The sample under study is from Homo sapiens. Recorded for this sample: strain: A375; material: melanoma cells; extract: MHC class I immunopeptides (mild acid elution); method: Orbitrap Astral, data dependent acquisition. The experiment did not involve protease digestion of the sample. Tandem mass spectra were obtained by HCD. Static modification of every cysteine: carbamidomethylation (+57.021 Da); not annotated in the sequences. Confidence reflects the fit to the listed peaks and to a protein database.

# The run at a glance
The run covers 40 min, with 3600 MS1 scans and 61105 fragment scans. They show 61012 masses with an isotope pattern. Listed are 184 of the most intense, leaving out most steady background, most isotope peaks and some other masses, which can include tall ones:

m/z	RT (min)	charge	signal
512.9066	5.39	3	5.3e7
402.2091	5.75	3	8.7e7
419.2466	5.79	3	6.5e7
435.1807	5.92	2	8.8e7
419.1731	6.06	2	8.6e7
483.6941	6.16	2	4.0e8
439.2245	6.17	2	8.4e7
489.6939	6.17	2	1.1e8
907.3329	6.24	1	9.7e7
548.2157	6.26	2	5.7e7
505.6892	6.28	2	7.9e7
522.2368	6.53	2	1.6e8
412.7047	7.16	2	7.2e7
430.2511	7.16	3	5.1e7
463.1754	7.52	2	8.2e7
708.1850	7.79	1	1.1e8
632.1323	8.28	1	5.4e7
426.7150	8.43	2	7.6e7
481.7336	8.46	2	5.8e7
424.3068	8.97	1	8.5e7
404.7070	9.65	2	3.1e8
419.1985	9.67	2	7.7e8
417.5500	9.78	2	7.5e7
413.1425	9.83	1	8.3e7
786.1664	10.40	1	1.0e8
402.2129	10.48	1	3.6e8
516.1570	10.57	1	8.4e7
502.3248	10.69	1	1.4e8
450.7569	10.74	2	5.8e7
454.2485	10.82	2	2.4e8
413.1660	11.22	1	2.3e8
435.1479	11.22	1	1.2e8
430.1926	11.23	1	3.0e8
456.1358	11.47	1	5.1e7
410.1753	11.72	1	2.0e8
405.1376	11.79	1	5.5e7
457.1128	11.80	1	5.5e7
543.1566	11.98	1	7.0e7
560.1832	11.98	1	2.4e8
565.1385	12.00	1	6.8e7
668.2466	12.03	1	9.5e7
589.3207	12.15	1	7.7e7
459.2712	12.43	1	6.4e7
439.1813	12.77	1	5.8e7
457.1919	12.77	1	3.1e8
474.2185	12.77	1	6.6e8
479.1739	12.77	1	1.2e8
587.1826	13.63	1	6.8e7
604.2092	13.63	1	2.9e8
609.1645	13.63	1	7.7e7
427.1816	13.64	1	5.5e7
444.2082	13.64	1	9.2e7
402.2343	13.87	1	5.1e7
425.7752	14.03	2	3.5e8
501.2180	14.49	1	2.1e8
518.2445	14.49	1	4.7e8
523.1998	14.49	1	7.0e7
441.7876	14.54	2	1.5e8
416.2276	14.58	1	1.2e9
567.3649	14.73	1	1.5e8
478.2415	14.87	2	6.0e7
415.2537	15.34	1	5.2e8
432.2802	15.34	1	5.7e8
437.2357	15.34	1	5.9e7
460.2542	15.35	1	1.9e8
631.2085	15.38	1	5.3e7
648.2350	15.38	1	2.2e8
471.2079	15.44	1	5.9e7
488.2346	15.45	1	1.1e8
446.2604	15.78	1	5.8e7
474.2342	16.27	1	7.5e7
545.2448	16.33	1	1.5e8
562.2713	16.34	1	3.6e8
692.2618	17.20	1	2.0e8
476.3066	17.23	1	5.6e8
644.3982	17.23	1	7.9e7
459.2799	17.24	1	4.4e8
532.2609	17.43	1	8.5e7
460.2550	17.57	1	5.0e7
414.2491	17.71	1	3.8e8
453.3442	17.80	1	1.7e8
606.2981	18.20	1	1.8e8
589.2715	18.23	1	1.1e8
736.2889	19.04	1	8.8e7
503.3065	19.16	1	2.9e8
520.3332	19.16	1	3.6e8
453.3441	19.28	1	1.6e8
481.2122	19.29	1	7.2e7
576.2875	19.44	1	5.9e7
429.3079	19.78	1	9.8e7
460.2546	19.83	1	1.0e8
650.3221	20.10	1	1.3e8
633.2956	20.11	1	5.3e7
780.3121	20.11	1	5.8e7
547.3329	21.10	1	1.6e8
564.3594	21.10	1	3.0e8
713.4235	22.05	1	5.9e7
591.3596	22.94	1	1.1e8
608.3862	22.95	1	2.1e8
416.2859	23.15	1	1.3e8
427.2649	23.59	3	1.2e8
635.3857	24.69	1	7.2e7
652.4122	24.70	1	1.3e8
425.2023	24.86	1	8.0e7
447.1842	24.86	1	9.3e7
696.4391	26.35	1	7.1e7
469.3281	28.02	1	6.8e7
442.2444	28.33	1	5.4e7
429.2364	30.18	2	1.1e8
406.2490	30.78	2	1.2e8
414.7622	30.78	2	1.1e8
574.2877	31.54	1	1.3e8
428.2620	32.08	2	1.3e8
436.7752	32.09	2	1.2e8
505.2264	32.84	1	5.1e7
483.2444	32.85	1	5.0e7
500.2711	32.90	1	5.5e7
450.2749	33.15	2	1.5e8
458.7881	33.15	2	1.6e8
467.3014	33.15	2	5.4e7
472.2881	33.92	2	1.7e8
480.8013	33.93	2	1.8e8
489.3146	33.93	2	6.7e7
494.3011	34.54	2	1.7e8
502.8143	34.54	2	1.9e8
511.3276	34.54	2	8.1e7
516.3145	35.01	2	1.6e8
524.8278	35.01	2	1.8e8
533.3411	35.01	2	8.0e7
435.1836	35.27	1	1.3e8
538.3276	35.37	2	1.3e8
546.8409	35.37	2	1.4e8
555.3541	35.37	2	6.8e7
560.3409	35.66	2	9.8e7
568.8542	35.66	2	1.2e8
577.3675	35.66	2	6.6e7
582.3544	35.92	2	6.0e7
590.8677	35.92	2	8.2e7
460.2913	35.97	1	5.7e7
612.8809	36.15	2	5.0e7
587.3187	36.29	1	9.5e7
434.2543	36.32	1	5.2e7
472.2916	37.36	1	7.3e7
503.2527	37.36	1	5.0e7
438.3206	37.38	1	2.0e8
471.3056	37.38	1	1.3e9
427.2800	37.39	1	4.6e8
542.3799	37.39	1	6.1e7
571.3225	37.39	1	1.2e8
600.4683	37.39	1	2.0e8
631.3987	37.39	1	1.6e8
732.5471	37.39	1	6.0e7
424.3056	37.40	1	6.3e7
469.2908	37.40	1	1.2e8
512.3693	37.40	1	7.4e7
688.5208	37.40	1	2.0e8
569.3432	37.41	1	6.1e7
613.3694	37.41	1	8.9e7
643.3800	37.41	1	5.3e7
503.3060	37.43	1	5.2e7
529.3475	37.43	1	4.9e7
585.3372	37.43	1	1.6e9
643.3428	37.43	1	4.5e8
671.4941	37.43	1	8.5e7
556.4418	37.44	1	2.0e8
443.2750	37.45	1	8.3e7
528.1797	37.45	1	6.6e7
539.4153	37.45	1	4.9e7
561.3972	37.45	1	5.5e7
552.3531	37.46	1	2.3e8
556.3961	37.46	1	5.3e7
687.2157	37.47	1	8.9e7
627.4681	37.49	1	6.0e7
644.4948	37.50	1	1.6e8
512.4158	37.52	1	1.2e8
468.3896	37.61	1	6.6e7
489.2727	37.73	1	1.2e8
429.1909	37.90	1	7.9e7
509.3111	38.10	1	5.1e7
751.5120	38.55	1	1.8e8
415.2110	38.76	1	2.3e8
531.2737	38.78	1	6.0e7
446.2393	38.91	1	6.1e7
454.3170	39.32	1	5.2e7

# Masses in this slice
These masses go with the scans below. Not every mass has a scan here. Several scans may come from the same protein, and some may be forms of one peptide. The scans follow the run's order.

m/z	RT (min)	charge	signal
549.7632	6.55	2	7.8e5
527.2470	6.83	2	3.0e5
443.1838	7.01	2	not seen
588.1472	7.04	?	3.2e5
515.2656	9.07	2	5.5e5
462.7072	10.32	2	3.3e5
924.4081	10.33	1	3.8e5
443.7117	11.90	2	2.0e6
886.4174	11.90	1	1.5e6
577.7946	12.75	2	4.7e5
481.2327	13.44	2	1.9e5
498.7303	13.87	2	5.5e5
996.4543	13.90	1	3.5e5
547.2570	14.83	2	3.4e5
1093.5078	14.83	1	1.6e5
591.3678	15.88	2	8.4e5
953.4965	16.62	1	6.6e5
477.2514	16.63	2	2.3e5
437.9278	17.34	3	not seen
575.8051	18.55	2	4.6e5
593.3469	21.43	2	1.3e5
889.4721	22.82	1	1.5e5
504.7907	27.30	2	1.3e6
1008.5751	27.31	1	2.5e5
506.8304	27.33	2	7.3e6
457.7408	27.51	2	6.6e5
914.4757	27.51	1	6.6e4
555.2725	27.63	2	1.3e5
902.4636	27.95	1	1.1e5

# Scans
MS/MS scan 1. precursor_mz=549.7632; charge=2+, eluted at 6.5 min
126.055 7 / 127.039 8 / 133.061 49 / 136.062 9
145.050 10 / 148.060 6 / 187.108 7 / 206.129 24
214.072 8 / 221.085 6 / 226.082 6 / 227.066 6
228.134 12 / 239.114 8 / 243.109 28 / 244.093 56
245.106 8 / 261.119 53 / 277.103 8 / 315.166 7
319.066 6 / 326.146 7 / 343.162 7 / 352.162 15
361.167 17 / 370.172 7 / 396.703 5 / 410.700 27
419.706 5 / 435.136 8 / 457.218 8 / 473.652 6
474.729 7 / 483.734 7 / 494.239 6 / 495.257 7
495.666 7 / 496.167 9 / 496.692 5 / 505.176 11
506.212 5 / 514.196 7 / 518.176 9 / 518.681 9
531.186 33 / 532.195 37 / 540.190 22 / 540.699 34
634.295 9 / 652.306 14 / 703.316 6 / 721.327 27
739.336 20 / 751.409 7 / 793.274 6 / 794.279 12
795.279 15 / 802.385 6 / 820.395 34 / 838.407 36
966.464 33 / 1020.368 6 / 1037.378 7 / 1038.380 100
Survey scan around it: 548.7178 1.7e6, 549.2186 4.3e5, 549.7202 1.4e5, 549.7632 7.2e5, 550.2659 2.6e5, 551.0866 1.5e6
Top candidate: THSPAGTSVQN (99%)
Fragment assignments: 133.061 (y1), 187.108 (SV internal), 228.134 (VQ internal), 239.114 (b2), 243.109 (y2-H2O), 244.093 (y2-NH3), 261.119 (y2), 315.166 (SVQ internal), 326.146 (b3), 343.162 (y3-NH3), 361.167 (b8-H2O(2+)), 370.172 (b8(2+)), 410.700 (b9-H2O(2+)), 419.706 (b9(2+)), 474.729 (b10-H2O(2+)), 483.734 (b10(2+)), 494.239 (b5), 634.295 (b7-H2O), 652.306 (b7), 721.327 (b8-H2O), 739.336 (b8), 820.395 (b9-H2O), 838.407 (b9), 966.464 (b10)

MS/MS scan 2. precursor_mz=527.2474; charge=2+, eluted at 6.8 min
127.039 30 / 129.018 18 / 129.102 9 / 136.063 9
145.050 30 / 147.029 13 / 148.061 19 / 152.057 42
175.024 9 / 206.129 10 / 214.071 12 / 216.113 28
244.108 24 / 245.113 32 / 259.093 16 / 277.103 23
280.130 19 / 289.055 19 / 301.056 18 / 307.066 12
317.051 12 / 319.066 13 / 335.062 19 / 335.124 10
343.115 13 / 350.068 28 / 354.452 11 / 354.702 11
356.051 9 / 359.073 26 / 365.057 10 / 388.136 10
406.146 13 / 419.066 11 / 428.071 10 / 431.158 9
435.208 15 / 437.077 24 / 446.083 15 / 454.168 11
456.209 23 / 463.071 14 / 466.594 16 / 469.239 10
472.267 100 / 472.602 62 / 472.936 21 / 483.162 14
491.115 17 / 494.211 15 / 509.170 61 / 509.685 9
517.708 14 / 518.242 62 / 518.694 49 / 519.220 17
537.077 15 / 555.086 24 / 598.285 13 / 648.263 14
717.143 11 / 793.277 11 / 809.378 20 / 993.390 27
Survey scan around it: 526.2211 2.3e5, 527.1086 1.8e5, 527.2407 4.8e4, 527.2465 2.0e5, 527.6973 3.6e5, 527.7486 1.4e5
Top candidate: PGKGEEGPGPE (90%)
Fragment assignments: 148.061 (y1), 245.113 (y2), 456.209 (y5), 469.239 (b5), 518.242 (precursor-H2O(2+)), 598.285 (b6), 809.378 (b9)

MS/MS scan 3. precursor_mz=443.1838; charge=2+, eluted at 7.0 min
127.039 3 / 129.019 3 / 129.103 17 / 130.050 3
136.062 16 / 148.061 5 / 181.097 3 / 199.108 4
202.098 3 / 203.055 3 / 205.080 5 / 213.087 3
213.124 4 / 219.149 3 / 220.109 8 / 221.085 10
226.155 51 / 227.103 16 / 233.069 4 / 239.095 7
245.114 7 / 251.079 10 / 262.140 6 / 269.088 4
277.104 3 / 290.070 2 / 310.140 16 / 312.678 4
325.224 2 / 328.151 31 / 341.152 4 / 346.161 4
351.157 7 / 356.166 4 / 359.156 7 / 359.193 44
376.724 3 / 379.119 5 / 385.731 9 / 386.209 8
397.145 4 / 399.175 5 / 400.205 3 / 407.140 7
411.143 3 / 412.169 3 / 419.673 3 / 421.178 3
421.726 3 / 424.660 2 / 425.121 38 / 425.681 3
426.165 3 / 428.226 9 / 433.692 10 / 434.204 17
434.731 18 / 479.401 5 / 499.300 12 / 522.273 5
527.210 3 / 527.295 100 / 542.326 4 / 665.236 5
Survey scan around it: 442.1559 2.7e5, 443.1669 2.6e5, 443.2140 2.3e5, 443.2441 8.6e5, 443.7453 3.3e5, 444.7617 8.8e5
Top candidate: EGPNENPE (40%); EPGQDNPE (20%)
Fragment assignments, taking the likeliest candidate: 130.050 (y1-H2O), 148.061 (y1), 227.103 (y2-H2O), 245.114 (y2), 341.152 (y3-H2O), 359.156 (y3), 527.210 (b5)

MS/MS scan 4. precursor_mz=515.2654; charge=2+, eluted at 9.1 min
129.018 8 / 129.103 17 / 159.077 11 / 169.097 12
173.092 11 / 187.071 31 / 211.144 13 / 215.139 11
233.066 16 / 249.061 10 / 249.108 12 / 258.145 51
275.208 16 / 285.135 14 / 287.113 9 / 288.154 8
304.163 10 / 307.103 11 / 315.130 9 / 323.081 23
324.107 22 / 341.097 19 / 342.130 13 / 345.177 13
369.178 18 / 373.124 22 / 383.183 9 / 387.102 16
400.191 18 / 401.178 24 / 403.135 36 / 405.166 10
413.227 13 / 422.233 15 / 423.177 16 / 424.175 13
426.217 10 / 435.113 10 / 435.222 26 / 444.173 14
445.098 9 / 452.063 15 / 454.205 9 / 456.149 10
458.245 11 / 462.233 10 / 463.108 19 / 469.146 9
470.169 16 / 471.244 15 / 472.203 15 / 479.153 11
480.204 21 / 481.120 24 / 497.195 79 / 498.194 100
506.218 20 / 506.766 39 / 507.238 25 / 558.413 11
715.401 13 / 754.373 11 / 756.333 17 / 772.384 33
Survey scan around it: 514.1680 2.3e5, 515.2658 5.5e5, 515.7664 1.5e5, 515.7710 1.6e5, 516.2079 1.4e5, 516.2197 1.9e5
Top candidate: ADQEKISPAA (99%)
Fragment assignments: 159.077 (a2), 187.071 (b2), 258.145 (y3), 315.130 (b3), 345.177 (y4), 413.227 (y8-H2O(2+)), 422.233 (y8(2+)), 426.217 (b8-H2O(2+)), 435.222 (b8(2+)), 444.173 (b4), 715.401 (y7), 754.373 (b7-H2O), 772.384 (b7)

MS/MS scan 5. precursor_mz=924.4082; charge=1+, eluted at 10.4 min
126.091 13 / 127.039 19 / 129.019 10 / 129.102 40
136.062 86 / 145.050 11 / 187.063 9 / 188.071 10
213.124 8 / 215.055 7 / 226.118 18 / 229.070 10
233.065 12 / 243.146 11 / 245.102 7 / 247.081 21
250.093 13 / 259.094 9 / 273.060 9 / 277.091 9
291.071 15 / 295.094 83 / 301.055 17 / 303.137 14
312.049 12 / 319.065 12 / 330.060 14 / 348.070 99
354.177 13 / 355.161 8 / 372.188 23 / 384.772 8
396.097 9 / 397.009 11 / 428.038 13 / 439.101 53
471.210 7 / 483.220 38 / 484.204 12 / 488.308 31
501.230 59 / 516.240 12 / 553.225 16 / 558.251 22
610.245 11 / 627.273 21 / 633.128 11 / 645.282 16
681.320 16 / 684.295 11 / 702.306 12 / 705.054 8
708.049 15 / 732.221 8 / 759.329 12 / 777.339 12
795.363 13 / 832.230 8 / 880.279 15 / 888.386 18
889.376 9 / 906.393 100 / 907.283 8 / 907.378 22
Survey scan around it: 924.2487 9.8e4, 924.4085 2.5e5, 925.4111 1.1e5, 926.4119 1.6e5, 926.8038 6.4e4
Top candidate: (ac)-SNKEGSGGF (99%)
Fragment assignments: 372.188 (b3), 483.220 (b4-H2O), 484.204 (b4-NH3), 501.230 (b4), 553.225 (y6), 558.251 (b5), 627.273 (b6-H2O), 645.282 (b6), 681.320 (y7), 684.295 (b7-H2O), 702.306 (b7), 759.329 (b8), 795.363 (y8), 906.393 (precursor-H2O), 907.378 (precursor-NH3)

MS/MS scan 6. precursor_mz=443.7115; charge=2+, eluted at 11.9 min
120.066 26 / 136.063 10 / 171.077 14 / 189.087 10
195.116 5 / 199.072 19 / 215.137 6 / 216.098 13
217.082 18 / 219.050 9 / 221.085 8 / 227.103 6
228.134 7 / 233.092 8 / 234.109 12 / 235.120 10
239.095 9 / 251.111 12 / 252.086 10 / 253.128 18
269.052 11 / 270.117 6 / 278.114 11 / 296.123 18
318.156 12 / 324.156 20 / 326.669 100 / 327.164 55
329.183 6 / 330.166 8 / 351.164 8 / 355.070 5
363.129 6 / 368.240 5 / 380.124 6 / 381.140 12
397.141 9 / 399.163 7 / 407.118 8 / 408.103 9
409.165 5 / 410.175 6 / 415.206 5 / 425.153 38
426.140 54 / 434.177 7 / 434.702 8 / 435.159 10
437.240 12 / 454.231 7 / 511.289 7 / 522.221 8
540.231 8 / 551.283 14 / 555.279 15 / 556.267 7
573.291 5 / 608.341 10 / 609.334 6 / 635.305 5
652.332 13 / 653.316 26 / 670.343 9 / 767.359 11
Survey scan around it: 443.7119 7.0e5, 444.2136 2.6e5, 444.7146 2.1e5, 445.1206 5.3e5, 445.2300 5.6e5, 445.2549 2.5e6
Top candidate: ESPPEINT (99%)
Fragment assignments: 120.066 (y1), 189.087 (a2), 199.072 (b2-H2O), 216.098 (y2-H2O), 217.082 (b2), 234.109 (y2), 296.123 (b3-H2O), 324.156 (PPE internal), 329.183 (y3-H2O), 330.166 (y3-NH3), 437.240 (PPEI internal), 454.231 (PEIN internal), 522.221 (b5-H2O), 540.231 (b5), 551.283 (PPEIN internal), 555.279 (y5-H2O), 556.267 (y5-NH3), 573.291 (y5), 635.305 (b6-H2O), 652.332 (y6-H2O), 653.316 (b6), 670.343 (y6), 767.359 (b7)

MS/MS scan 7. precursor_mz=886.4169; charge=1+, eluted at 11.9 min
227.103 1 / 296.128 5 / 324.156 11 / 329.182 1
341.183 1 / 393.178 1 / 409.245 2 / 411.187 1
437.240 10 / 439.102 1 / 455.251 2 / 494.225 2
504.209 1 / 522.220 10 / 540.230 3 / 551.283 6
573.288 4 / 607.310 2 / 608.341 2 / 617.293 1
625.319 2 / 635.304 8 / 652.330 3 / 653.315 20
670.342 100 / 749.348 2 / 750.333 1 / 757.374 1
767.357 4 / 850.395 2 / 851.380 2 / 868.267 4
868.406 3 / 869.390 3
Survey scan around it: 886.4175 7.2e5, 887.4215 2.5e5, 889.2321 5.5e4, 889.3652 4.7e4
Same neutral mass as scan 6, at another charge and at about the same time. The peaks in common include that scan's b5, b6, b7, y5 and y6.
Top candidate: ESPPEINT (99%)
Fragment assignments: 227.103 (PE internal), 324.156 (PPE internal), 329.182 (y3-H2O), 393.178 (b4-H2O), 411.187 (b4), 437.240 (PPEI internal), 522.220 (b5-H2O), 540.230 (b5), 551.283 (PPEIN internal), 573.288 (y5), 625.319 (a6), 635.304 (b6-H2O), 652.330 (y6-H2O), 653.315 (b6), 670.342 (y6), 749.348 (b7-H2O), 750.333 (b7-NH3), 757.374 (y7), 767.357 (b7), 868.406 (precursor-H2O), 869.390 (precursor-NH3)

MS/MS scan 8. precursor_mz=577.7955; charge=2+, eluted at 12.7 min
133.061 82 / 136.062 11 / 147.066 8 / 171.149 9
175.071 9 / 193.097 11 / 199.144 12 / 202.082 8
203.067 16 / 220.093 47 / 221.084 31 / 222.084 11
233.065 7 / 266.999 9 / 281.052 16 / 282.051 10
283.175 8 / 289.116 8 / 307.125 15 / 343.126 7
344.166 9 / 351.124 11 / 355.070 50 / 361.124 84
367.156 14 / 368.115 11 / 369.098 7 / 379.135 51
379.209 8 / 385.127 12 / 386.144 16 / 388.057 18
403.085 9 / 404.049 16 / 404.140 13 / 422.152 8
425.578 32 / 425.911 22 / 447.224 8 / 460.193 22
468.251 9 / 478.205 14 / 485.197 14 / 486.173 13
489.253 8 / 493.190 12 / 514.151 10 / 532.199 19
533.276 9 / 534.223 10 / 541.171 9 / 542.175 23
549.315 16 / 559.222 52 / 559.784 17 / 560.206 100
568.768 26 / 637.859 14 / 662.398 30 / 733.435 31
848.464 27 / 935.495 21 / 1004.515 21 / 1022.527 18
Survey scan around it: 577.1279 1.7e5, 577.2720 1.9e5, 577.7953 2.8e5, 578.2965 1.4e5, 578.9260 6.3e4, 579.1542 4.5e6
Top candidate: LQHGLLADSSN (99%)
Fragment assignments: 133.061 (y1), 202.082 (y2-H2O), 203.067 (y2-NH3), 220.093 (y2), 289.116 (y3-H2O), 307.125 (y3), 379.209 (b3), 404.140 (y4-H2O), 422.152 (y4), 468.251 (b9(2+)), 493.190 (y5), 549.315 (b5), 662.398 (b6), 733.435 (b7), 848.464 (b8), 935.495 (b9), 1004.515 (b10-H2O), 1022.527 (b10)

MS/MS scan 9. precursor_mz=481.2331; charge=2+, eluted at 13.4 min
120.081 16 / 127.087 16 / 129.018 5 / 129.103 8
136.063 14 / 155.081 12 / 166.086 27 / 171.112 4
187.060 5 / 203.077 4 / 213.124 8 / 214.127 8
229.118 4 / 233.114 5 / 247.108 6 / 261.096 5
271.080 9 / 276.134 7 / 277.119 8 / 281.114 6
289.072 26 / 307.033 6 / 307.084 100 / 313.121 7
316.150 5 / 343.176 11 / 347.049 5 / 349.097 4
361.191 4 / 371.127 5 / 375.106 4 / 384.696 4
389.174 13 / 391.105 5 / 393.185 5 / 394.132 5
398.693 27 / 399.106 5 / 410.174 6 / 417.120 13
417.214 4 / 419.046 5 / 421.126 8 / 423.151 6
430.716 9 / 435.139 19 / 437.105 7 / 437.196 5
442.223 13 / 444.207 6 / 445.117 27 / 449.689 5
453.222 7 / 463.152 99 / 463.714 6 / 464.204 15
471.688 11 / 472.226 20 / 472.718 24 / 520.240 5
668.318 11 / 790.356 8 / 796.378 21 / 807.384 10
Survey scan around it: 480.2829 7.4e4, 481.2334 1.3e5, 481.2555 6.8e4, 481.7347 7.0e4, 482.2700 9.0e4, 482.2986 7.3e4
Top candidate: GPMRPEQF (98%)
Fragment assignments: 120.081 (imm. F), 127.087 (a2), 155.081 (b2), 166.086 (y1), 276.134 (y2-H2O), 277.119 (y2-NH3), 398.693 (b7(2+)), 442.223 (b4), 444.207 (y7-NH3(2+)), 472.226 (precursor-H2O(2+)), 472.718 (precursor-NH3(2+)), 520.240 (y4), 668.318 (b6), 790.356 (y6-NH3), 796.378 (b7), 807.384 (y6)

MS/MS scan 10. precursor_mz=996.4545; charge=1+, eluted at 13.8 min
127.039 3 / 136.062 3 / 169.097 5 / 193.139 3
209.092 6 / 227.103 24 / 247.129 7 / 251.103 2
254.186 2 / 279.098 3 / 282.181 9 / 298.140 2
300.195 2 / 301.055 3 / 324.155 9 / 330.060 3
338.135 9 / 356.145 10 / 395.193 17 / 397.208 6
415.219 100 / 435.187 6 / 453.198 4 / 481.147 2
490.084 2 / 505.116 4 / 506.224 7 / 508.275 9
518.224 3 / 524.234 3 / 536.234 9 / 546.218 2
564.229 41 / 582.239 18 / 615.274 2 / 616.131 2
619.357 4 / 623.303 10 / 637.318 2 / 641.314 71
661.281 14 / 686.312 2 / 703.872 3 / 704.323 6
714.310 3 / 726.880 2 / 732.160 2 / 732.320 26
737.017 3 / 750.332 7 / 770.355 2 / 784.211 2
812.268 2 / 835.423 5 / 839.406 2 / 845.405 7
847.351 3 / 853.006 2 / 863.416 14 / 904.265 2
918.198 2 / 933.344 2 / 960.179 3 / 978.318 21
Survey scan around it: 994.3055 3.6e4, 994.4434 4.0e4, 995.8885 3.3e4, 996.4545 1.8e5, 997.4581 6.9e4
Top candidate: EPEPEPALD (99%)
Fragment assignments: 169.097 (PA internal), 227.103 (b2), 247.129 (y2), 282.181 (PAL internal), 298.140 (EPA internal), 324.155 (PEP internal), 356.145 (b3), 395.193 (PEPA internal), 397.208 (y4-H2O), 415.219 (y4), 435.187 (b4-H2O), 453.198 (b4), 508.275 (PEPAL internal), 564.229 (b5-H2O), 582.239 (b5), 623.303 (y6-H2O), 641.314 (y6), 661.281 (b6-H2O), 732.320 (b7-H2O), 750.332 (b7), 770.355 (y7), 835.423 (a8), 845.405 (b8-H2O), 863.416 (b8)

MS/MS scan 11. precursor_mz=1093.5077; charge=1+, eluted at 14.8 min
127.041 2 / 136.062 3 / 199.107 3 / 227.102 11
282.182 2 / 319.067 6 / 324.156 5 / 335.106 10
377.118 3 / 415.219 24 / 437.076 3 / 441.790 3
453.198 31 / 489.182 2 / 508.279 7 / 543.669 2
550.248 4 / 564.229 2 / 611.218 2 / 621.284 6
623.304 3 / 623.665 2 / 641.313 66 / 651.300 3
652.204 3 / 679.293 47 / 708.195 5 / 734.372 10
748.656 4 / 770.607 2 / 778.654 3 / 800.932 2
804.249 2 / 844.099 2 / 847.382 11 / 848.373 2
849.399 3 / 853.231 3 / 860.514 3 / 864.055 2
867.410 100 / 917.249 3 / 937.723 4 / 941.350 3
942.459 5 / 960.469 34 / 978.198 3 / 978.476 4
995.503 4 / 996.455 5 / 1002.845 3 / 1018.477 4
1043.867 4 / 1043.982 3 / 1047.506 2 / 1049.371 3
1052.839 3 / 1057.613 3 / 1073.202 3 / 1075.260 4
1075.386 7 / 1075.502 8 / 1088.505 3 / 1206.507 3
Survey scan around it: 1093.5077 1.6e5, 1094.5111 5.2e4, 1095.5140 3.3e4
Relative to scan 10, this peptide measures about 97.05 Da heavier. Recurring here: scan 10's y4 and y6. Shifted by that mass: that scan's b2 to 324.156 (b3 here), b3 to 453.198 (b4 here), b4 to 550.248 (b5 here), b5 to 679.293 (b6 here), b7 to 847.382 (b8 here).
Top candidate: PEPEPEPALD (99%)
Fragment assignments: 199.107 (a2), 227.102 (b2), 282.182 (PAL internal), 324.156 (b3), 415.219 (y4), 453.198 (b4), 508.279 (PEPAL internal), 550.248 (b5), 621.284 (PEPEPA internal), 623.304 (y6-H2O), 641.313 (y6), 651.300 (a6), 679.293 (b6), 847.382 (b8), 848.373 (b8+i), 849.399 (y8-H2O), 867.410 (y8), 942.459 (b9-H2O), 960.469 (b9), 996.455 (y9), 1075.502 (precursor-H2O)

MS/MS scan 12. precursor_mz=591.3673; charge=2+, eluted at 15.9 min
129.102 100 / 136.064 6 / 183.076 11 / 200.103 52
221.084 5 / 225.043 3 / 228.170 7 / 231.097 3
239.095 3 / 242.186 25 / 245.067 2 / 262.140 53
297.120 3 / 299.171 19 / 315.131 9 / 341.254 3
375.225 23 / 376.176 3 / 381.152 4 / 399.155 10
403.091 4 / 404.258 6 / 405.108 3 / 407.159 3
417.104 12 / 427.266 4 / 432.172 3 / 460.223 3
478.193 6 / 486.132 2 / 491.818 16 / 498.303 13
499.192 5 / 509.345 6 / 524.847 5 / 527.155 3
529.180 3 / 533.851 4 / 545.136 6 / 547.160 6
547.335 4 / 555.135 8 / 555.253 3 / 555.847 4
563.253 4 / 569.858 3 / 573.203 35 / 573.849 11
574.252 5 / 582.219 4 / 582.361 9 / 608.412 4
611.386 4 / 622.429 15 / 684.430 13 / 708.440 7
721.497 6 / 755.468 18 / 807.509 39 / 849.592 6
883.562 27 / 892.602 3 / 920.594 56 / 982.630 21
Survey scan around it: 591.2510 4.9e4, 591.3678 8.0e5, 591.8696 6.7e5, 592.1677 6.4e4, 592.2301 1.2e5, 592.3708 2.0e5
Top candidate: AQVKAPLVLKD (99%)
Fragment assignments: 183.076 (b2-NH3), 200.103 (b2), 228.170 (VK internal), 242.186 (LK internal), 262.140 (y2), 299.171 (b3), 341.254 (VLK internal), 375.225 (y3), 404.258 (b8(2+)), 427.266 (b4), 491.818 (y9(2+)), 498.303 (b5), 524.847 (b10(2+)), 547.335 (y10-NH3(2+)), 555.847 (y10(2+)), 582.361 (precursor-H2O(2+)), 684.430 (y6), 708.440 (b7), 755.468 (y7), 807.509 (b8), 883.562 (y8), 892.602 (a9), 920.594 (b9), 982.630 (y9)

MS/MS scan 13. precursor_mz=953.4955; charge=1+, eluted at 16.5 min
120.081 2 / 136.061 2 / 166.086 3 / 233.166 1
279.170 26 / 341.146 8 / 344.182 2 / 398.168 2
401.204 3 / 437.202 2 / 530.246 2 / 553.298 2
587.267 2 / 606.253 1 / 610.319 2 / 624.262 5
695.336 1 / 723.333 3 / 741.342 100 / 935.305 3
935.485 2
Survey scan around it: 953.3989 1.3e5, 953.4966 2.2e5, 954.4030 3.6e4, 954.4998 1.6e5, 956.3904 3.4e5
Top candidate: LVPGGEGPEV (99%)
Fragment assignments: 341.146 (PGGE internal), 344.182 (y3), 398.168 (PGGEG internal), 401.204 (y4), 530.246 (y5), 553.298 (b6), 587.267 (y6), 610.319 (b7), 723.333 (y8-H2O), 741.342 (y8), 935.485 (precursor-H2O)

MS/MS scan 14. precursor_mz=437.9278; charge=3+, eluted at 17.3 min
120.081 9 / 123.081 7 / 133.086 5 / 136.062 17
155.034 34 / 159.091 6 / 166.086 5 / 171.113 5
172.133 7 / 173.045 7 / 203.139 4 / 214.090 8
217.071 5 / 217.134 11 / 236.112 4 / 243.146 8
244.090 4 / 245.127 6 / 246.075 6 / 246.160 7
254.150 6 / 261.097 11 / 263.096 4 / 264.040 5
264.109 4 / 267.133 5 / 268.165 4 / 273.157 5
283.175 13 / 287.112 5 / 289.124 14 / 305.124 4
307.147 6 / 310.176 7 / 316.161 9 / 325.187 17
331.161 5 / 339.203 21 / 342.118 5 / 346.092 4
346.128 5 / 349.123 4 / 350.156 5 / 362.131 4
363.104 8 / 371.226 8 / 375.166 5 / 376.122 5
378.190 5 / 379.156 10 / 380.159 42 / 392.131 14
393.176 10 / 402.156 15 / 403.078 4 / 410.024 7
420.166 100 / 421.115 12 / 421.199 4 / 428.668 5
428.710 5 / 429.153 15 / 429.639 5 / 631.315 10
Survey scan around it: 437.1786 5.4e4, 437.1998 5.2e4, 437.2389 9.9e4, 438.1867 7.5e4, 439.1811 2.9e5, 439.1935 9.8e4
Top candidate: no confident match

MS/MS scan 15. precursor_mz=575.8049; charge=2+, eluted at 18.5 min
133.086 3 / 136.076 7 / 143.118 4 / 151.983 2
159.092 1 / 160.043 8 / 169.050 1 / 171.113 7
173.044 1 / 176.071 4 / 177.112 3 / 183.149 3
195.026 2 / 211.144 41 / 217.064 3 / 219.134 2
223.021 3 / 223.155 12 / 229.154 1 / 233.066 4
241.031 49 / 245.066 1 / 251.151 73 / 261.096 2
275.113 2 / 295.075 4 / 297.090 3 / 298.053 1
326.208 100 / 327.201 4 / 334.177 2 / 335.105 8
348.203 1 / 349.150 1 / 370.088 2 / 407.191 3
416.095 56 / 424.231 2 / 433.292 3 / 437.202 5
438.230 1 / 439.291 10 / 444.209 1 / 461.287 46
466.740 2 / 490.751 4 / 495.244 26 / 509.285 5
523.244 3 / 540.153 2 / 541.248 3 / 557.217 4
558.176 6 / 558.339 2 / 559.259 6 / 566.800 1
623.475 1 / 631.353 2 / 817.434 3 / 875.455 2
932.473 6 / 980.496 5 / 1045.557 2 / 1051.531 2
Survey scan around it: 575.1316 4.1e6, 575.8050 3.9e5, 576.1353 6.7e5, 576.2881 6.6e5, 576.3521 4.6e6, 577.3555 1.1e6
Top candidate: VAYWRQAGLS (90%)
Fragment assignments: 136.076 (imm. Y), 143.118 (a2), 159.092 (imm. W), 171.113 (b2), 219.134 (y2), 334.177 (b3), 438.230 (b7(2+)), 466.740 (b8(2+)), 490.751 (y8(2+)), 566.800 (precursor-H2O(2+)), 631.353 (y6), 817.434 (y7), 875.455 (b7), 932.473 (b8), 980.496 (y8), 1045.557 (b9), 1051.531 (y9)

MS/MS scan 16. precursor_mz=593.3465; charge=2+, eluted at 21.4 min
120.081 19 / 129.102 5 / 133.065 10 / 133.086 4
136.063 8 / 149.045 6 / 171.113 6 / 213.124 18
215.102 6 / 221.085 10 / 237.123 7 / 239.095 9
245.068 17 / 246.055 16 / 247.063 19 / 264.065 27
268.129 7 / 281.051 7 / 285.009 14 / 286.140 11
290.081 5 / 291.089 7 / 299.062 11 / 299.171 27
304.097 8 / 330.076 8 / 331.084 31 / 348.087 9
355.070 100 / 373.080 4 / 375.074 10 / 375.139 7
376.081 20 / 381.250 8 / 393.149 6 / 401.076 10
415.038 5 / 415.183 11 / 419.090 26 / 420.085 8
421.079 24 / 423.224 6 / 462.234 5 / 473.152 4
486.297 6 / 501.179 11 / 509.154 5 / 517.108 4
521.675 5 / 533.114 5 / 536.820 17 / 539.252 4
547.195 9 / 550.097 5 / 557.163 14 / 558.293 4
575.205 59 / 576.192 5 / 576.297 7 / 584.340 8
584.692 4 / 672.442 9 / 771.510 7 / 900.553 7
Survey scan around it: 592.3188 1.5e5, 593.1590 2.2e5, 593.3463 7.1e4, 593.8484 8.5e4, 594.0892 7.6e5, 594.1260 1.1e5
Top candidate: (ac)-ATAEVLNIGKK (85%)
Fragment assignments: 129.102 (y1-H2O), 215.102 (b2), 268.129 (b3-H2O), 286.140 (b3), 415.183 (b4), 486.297 (y9(2+)), 536.820 (y10(2+)), 584.340 (precursor-H2O(2+)), 672.442 (y6), 771.510 (y7), 900.553 (y8)

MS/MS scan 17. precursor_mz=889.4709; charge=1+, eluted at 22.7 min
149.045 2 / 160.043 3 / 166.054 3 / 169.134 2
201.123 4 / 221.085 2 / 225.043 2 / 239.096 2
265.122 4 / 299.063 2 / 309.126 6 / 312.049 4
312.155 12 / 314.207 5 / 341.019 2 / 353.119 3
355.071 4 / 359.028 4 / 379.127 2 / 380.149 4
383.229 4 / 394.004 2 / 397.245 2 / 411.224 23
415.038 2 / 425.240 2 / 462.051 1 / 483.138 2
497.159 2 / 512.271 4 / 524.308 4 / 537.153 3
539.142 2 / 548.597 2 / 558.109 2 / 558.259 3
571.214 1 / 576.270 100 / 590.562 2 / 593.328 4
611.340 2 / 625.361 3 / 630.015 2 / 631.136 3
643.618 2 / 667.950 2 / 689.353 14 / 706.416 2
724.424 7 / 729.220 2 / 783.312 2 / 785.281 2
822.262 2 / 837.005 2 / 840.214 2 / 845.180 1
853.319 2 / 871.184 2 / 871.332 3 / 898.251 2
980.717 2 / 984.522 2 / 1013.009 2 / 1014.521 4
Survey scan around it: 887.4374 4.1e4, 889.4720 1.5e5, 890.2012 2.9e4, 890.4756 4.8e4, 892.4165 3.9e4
Top candidate: TVIPVDVM(ox) (90%)
Fragment assignments: 166.054 (y1), 201.123 (b2), 265.122 (y2), 312.155 (PVD internal), 314.207 (b3), 380.149 (y3), 411.224 (PVDV internal), 425.240 (IPVD internal), 512.271 (y5-CH4SO), 558.259 (y5-H2O), 576.270 (y5), 625.361 (b6), 689.353 (y6), 706.416 (b7-H2O), 724.424 (b7)

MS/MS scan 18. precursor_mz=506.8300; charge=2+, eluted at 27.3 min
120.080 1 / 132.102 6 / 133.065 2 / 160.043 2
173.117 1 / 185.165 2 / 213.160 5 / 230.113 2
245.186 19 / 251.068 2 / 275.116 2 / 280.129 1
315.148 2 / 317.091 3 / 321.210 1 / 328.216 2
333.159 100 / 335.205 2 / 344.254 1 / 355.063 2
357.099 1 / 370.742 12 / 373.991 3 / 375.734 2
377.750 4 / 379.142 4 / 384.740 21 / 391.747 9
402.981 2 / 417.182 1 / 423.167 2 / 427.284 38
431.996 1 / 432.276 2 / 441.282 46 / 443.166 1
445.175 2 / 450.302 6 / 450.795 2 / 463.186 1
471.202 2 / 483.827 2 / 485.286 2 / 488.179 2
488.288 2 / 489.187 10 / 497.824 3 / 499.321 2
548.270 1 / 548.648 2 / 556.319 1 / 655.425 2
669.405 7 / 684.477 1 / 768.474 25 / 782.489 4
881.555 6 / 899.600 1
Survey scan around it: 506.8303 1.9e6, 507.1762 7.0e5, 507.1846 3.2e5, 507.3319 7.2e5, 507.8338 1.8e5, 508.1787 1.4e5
Top candidate: (ac)-ASKRALVIL (99%)
Fragment assignments: 132.102 (y1), 245.186 (y2), 335.205 (b6(2+)), 344.254 (y3), 375.734 (b7-H2O(2+)), 384.740 (b7(2+)), 432.276 (b8-H2O(2+)), 441.282 (b8(2+)), 450.302 (y8(2+)), 450.795 (y8(2+)+i), 485.286 (b4), 497.824 (precursor-H2O(2+)), 556.319 (b5), 669.405 (b6), 684.477 (y6), 768.474 (b7), 881.555 (b8), 899.600 (y8)

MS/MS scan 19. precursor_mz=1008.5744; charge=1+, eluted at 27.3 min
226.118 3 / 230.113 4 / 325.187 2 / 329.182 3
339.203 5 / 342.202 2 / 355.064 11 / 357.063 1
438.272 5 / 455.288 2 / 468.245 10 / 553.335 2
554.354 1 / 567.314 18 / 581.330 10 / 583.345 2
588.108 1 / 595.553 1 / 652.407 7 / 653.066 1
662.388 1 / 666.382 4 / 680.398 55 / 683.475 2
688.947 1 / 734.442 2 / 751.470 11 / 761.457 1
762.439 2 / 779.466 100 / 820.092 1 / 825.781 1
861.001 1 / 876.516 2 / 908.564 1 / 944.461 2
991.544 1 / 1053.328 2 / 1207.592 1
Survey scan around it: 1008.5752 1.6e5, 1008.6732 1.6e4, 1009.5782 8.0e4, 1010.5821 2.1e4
Top candidate: VPQLEIVPN (99%)
Fragment assignments: 226.118 (PQ internal), 230.113 (y2), 325.187 (b3), 329.182 (y3), 339.203 (PQL internal), 342.202 (EIV internal), 438.272 (b4), 455.288 (LEIV internal), 468.245 (PQLE internal), 567.314 (b5), 581.330 (PQLEI internal), 652.407 (a6), 662.388 (b6-H2O), 666.382 (y6-H2O), 680.398 (b6), 751.470 (a7), 761.457 (b7-H2O), 762.439 (b7-NH3), 779.466 (b7), 876.516 (b8), 991.544 (precursor-NH3)

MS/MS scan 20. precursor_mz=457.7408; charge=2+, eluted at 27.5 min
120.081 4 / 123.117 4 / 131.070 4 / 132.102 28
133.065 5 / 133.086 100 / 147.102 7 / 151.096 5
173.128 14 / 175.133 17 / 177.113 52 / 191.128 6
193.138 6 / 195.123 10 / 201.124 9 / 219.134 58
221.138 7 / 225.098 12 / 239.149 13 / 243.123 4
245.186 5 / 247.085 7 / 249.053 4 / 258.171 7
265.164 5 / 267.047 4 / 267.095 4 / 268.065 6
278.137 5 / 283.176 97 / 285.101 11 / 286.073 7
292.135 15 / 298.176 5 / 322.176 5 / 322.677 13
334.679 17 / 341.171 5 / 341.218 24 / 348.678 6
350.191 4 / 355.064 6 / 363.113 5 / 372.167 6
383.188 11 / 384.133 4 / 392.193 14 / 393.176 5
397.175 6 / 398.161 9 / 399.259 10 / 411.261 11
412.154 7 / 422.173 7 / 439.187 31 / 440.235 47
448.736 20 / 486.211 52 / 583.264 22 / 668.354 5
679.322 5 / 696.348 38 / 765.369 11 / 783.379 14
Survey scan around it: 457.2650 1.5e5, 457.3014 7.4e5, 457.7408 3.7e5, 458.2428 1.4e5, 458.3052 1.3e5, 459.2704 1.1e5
Top candidate: SHFNPLSL (99%)
Fragment assignments: 120.081 (imm. F), 132.102 (y1), 201.124 (y2-H2O), 219.134 (y2), 225.098 (b2), 292.135 (b5(2+)), 298.176 (PLS internal), 348.678 (b6(2+)), 372.167 (b3), 383.188 (b7-H2O(2+)), 392.193 (b7(2+)), 411.261 (y4-H2O), 448.736 (precursor-H2O(2+)), 486.211 (b4), 583.264 (b5), 668.354 (a6), 679.322 (b6-NH3), 696.348 (b6), 765.369 (b7-H2O), 783.379 (b7)

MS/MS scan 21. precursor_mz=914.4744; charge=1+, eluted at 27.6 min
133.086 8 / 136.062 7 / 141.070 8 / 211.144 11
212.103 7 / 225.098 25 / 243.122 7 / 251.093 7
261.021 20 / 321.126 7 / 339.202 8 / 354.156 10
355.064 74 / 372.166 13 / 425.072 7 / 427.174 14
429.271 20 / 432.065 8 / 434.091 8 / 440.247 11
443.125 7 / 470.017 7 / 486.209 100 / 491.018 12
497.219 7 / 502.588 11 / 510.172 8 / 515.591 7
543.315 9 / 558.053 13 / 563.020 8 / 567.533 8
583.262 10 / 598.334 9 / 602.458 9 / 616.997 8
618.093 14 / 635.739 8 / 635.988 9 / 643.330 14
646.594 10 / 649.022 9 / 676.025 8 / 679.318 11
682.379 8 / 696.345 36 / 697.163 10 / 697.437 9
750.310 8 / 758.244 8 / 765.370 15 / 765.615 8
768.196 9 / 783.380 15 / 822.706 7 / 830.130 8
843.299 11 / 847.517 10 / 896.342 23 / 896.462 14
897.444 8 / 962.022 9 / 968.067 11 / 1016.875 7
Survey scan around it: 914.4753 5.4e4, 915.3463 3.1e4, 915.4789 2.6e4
The same neutral mass as scan 20, at another charge and at about the same time. Recurring here: that scan's b2, b3, b4, b5, b6 and b7.
Top candidate: SHFNPLSL (99%)
Fragment assignments: 225.098 (b2), 372.166 (b3), 429.271 (y4), 486.209 (b4), 543.315 (y5), 583.262 (b5), 679.318 (b6-NH3), 696.345 (b6), 765.370 (b7-H2O), 783.380 (b7), 896.462 (precursor-H2O), 897.444 (precursor-NH3)

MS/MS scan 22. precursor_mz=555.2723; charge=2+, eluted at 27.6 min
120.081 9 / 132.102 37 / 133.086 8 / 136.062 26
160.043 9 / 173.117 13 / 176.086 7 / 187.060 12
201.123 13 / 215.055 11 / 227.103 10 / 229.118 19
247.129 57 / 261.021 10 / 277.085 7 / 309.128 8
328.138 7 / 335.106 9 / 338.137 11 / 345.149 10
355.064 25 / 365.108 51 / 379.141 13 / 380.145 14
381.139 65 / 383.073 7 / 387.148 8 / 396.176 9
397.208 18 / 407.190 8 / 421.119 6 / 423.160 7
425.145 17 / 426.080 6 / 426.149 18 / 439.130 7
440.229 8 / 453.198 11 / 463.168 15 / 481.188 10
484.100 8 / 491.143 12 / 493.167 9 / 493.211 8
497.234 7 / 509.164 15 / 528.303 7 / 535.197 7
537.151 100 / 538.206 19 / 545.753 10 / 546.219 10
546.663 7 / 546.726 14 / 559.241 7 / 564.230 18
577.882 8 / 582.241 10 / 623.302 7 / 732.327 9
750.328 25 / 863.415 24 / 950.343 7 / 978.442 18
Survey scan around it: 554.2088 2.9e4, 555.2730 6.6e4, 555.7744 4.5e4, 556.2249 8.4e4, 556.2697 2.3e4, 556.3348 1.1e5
Against scan 10, the neutral mass is about 113.08 Da heavier. The peaks in common include scan 10's b2, b4, b5, b7 and b8. Moved by the same mass: that scan's y4 to 528.303 (y5 here).
Top candidate: EPEPEPALDL (99%)
Fragment assignments: 132.102 (y1), 227.103 (b2), 229.118 (y2-H2O), 247.129 (y2), 338.137 (b3-H2O), 397.208 (PALD internal), 453.198 (b4), 528.303 (y5), 564.230 (b5-H2O), 582.241 (b5), 623.302 (PEPALD internal), 732.327 (b7-H2O), 750.328 (b7), 863.415 (b8), 978.442 (b9)

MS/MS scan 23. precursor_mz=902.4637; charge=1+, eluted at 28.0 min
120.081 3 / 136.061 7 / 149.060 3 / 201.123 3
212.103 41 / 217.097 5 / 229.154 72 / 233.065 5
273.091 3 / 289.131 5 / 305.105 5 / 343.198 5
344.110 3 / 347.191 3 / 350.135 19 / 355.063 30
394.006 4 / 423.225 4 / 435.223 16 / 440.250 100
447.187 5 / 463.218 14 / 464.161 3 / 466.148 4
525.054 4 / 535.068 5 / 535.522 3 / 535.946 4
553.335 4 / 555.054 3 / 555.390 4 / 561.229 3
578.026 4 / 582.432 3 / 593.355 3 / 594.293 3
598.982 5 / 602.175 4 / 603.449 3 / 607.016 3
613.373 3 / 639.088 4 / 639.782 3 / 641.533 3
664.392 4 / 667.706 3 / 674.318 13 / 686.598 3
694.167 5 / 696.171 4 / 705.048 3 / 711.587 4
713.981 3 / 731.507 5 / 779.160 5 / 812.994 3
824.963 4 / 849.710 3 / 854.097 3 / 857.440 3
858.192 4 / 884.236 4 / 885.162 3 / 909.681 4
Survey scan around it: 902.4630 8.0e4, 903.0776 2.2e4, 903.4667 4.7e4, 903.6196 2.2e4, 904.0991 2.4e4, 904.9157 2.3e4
Top candidate: FSDIPNPI (98%)
Fragment assignments: 120.081 (imm. F), 212.103 (PN internal), 229.154 (y2), 343.198 (y3), 350.135 (b3), 423.225 (y4-NH3), 435.223 (a4), 440.250 (y4), 463.218 (b4), 553.335 (y5), 674.318 (b6)

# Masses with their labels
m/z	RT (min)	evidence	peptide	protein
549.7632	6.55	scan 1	THSPAGTSVQN	LIPA
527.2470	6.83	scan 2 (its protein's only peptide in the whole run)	PGKGEEGPGPE	C6orf136 (rests on one peptide)
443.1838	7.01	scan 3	EGPNENPE (only a guess)	-
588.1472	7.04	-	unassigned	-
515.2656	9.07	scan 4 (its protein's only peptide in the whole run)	ADQEKISPAA	PYCR2 (rests on one peptide)
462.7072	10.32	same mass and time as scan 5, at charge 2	(ac)-SNKEGSGGF	TSNAX
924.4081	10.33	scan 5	(ac)-SNKEGSGGF	TSNAX
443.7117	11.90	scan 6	ESPPEINT	CSN3 of Bos taurus, a contaminant
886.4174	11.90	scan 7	ESPPEINT	CSN3 of Bos taurus, a contaminant
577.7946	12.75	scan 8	LQHGLLADSSN	LIPA
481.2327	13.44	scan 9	GPMRPEQF	GAGE12G (or a close relative)
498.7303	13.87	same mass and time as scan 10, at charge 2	EPEPEPALD	MRPS30
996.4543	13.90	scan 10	EPEPEPALD	MRPS30
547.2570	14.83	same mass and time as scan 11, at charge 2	PEPEPEPALD	MRPS30
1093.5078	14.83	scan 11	PEPEPEPALD	MRPS30
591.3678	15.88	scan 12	AQVKAPLVLKD	PARK7
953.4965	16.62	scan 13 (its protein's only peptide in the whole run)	LVPGGEGPEV	LSM5 (rests on one peptide)
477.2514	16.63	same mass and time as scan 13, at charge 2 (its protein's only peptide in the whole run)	LVPGGEGPEV	LSM5 (rests on one peptide)
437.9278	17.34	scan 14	unassigned	-
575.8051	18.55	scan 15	VAYWRQAGLS	ATP5F1EP2 (or a close relative)
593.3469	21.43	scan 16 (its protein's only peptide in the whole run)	(ac)-ATAEVLNIGKK	PAICS (rests on one peptide)
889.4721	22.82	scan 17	TVIPVDVM(ox)	PARK7
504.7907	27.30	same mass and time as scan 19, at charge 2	VPQLEIVPN	CSN1S1 of Bos taurus, a contaminant
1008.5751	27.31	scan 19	VPQLEIVPN	CSN1S1 of Bos taurus, a contaminant
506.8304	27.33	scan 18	(ac)-ASKRALVIL	PARK7
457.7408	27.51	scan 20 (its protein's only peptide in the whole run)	SHFNPLSL	SERPINE2 (rests on one peptide)
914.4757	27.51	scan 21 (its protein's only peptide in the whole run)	SHFNPLSL	SERPINE2 (rests on one peptide)
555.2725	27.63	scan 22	EPEPEPALDL	MRPS30
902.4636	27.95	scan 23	FSDIPNPI	CSN1S1 of Bos taurus, a contaminant

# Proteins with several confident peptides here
- Scans 1 and 8: 2 peptides of Lysosomal acid lipase/cholesteryl ester hydrolase (LIPA, P38571). These scans cover residues 84-94 and 282-292 of its 399 residues.
- Scans 10, 11 and 22: 3 peptides of Large ribosomal subunit protein mL65 (MRPS30, Q9NP92). These scans cover residues 129-139 of its 439 residues.
- Scans 12, 17 and 18: 3 peptides of Parkinson disease protein 7 (PARK7, Q99497). These scans cover residues 2-10, 19-26 and 179-189 of its 189 residues.
- Scans 19 and 23: 2 peptides of Alpha-S1-casein (CSN1S1, P02662, Bos taurus), a common contaminant. These scans cover residues 121-129 and 194-201 of its 214 residues.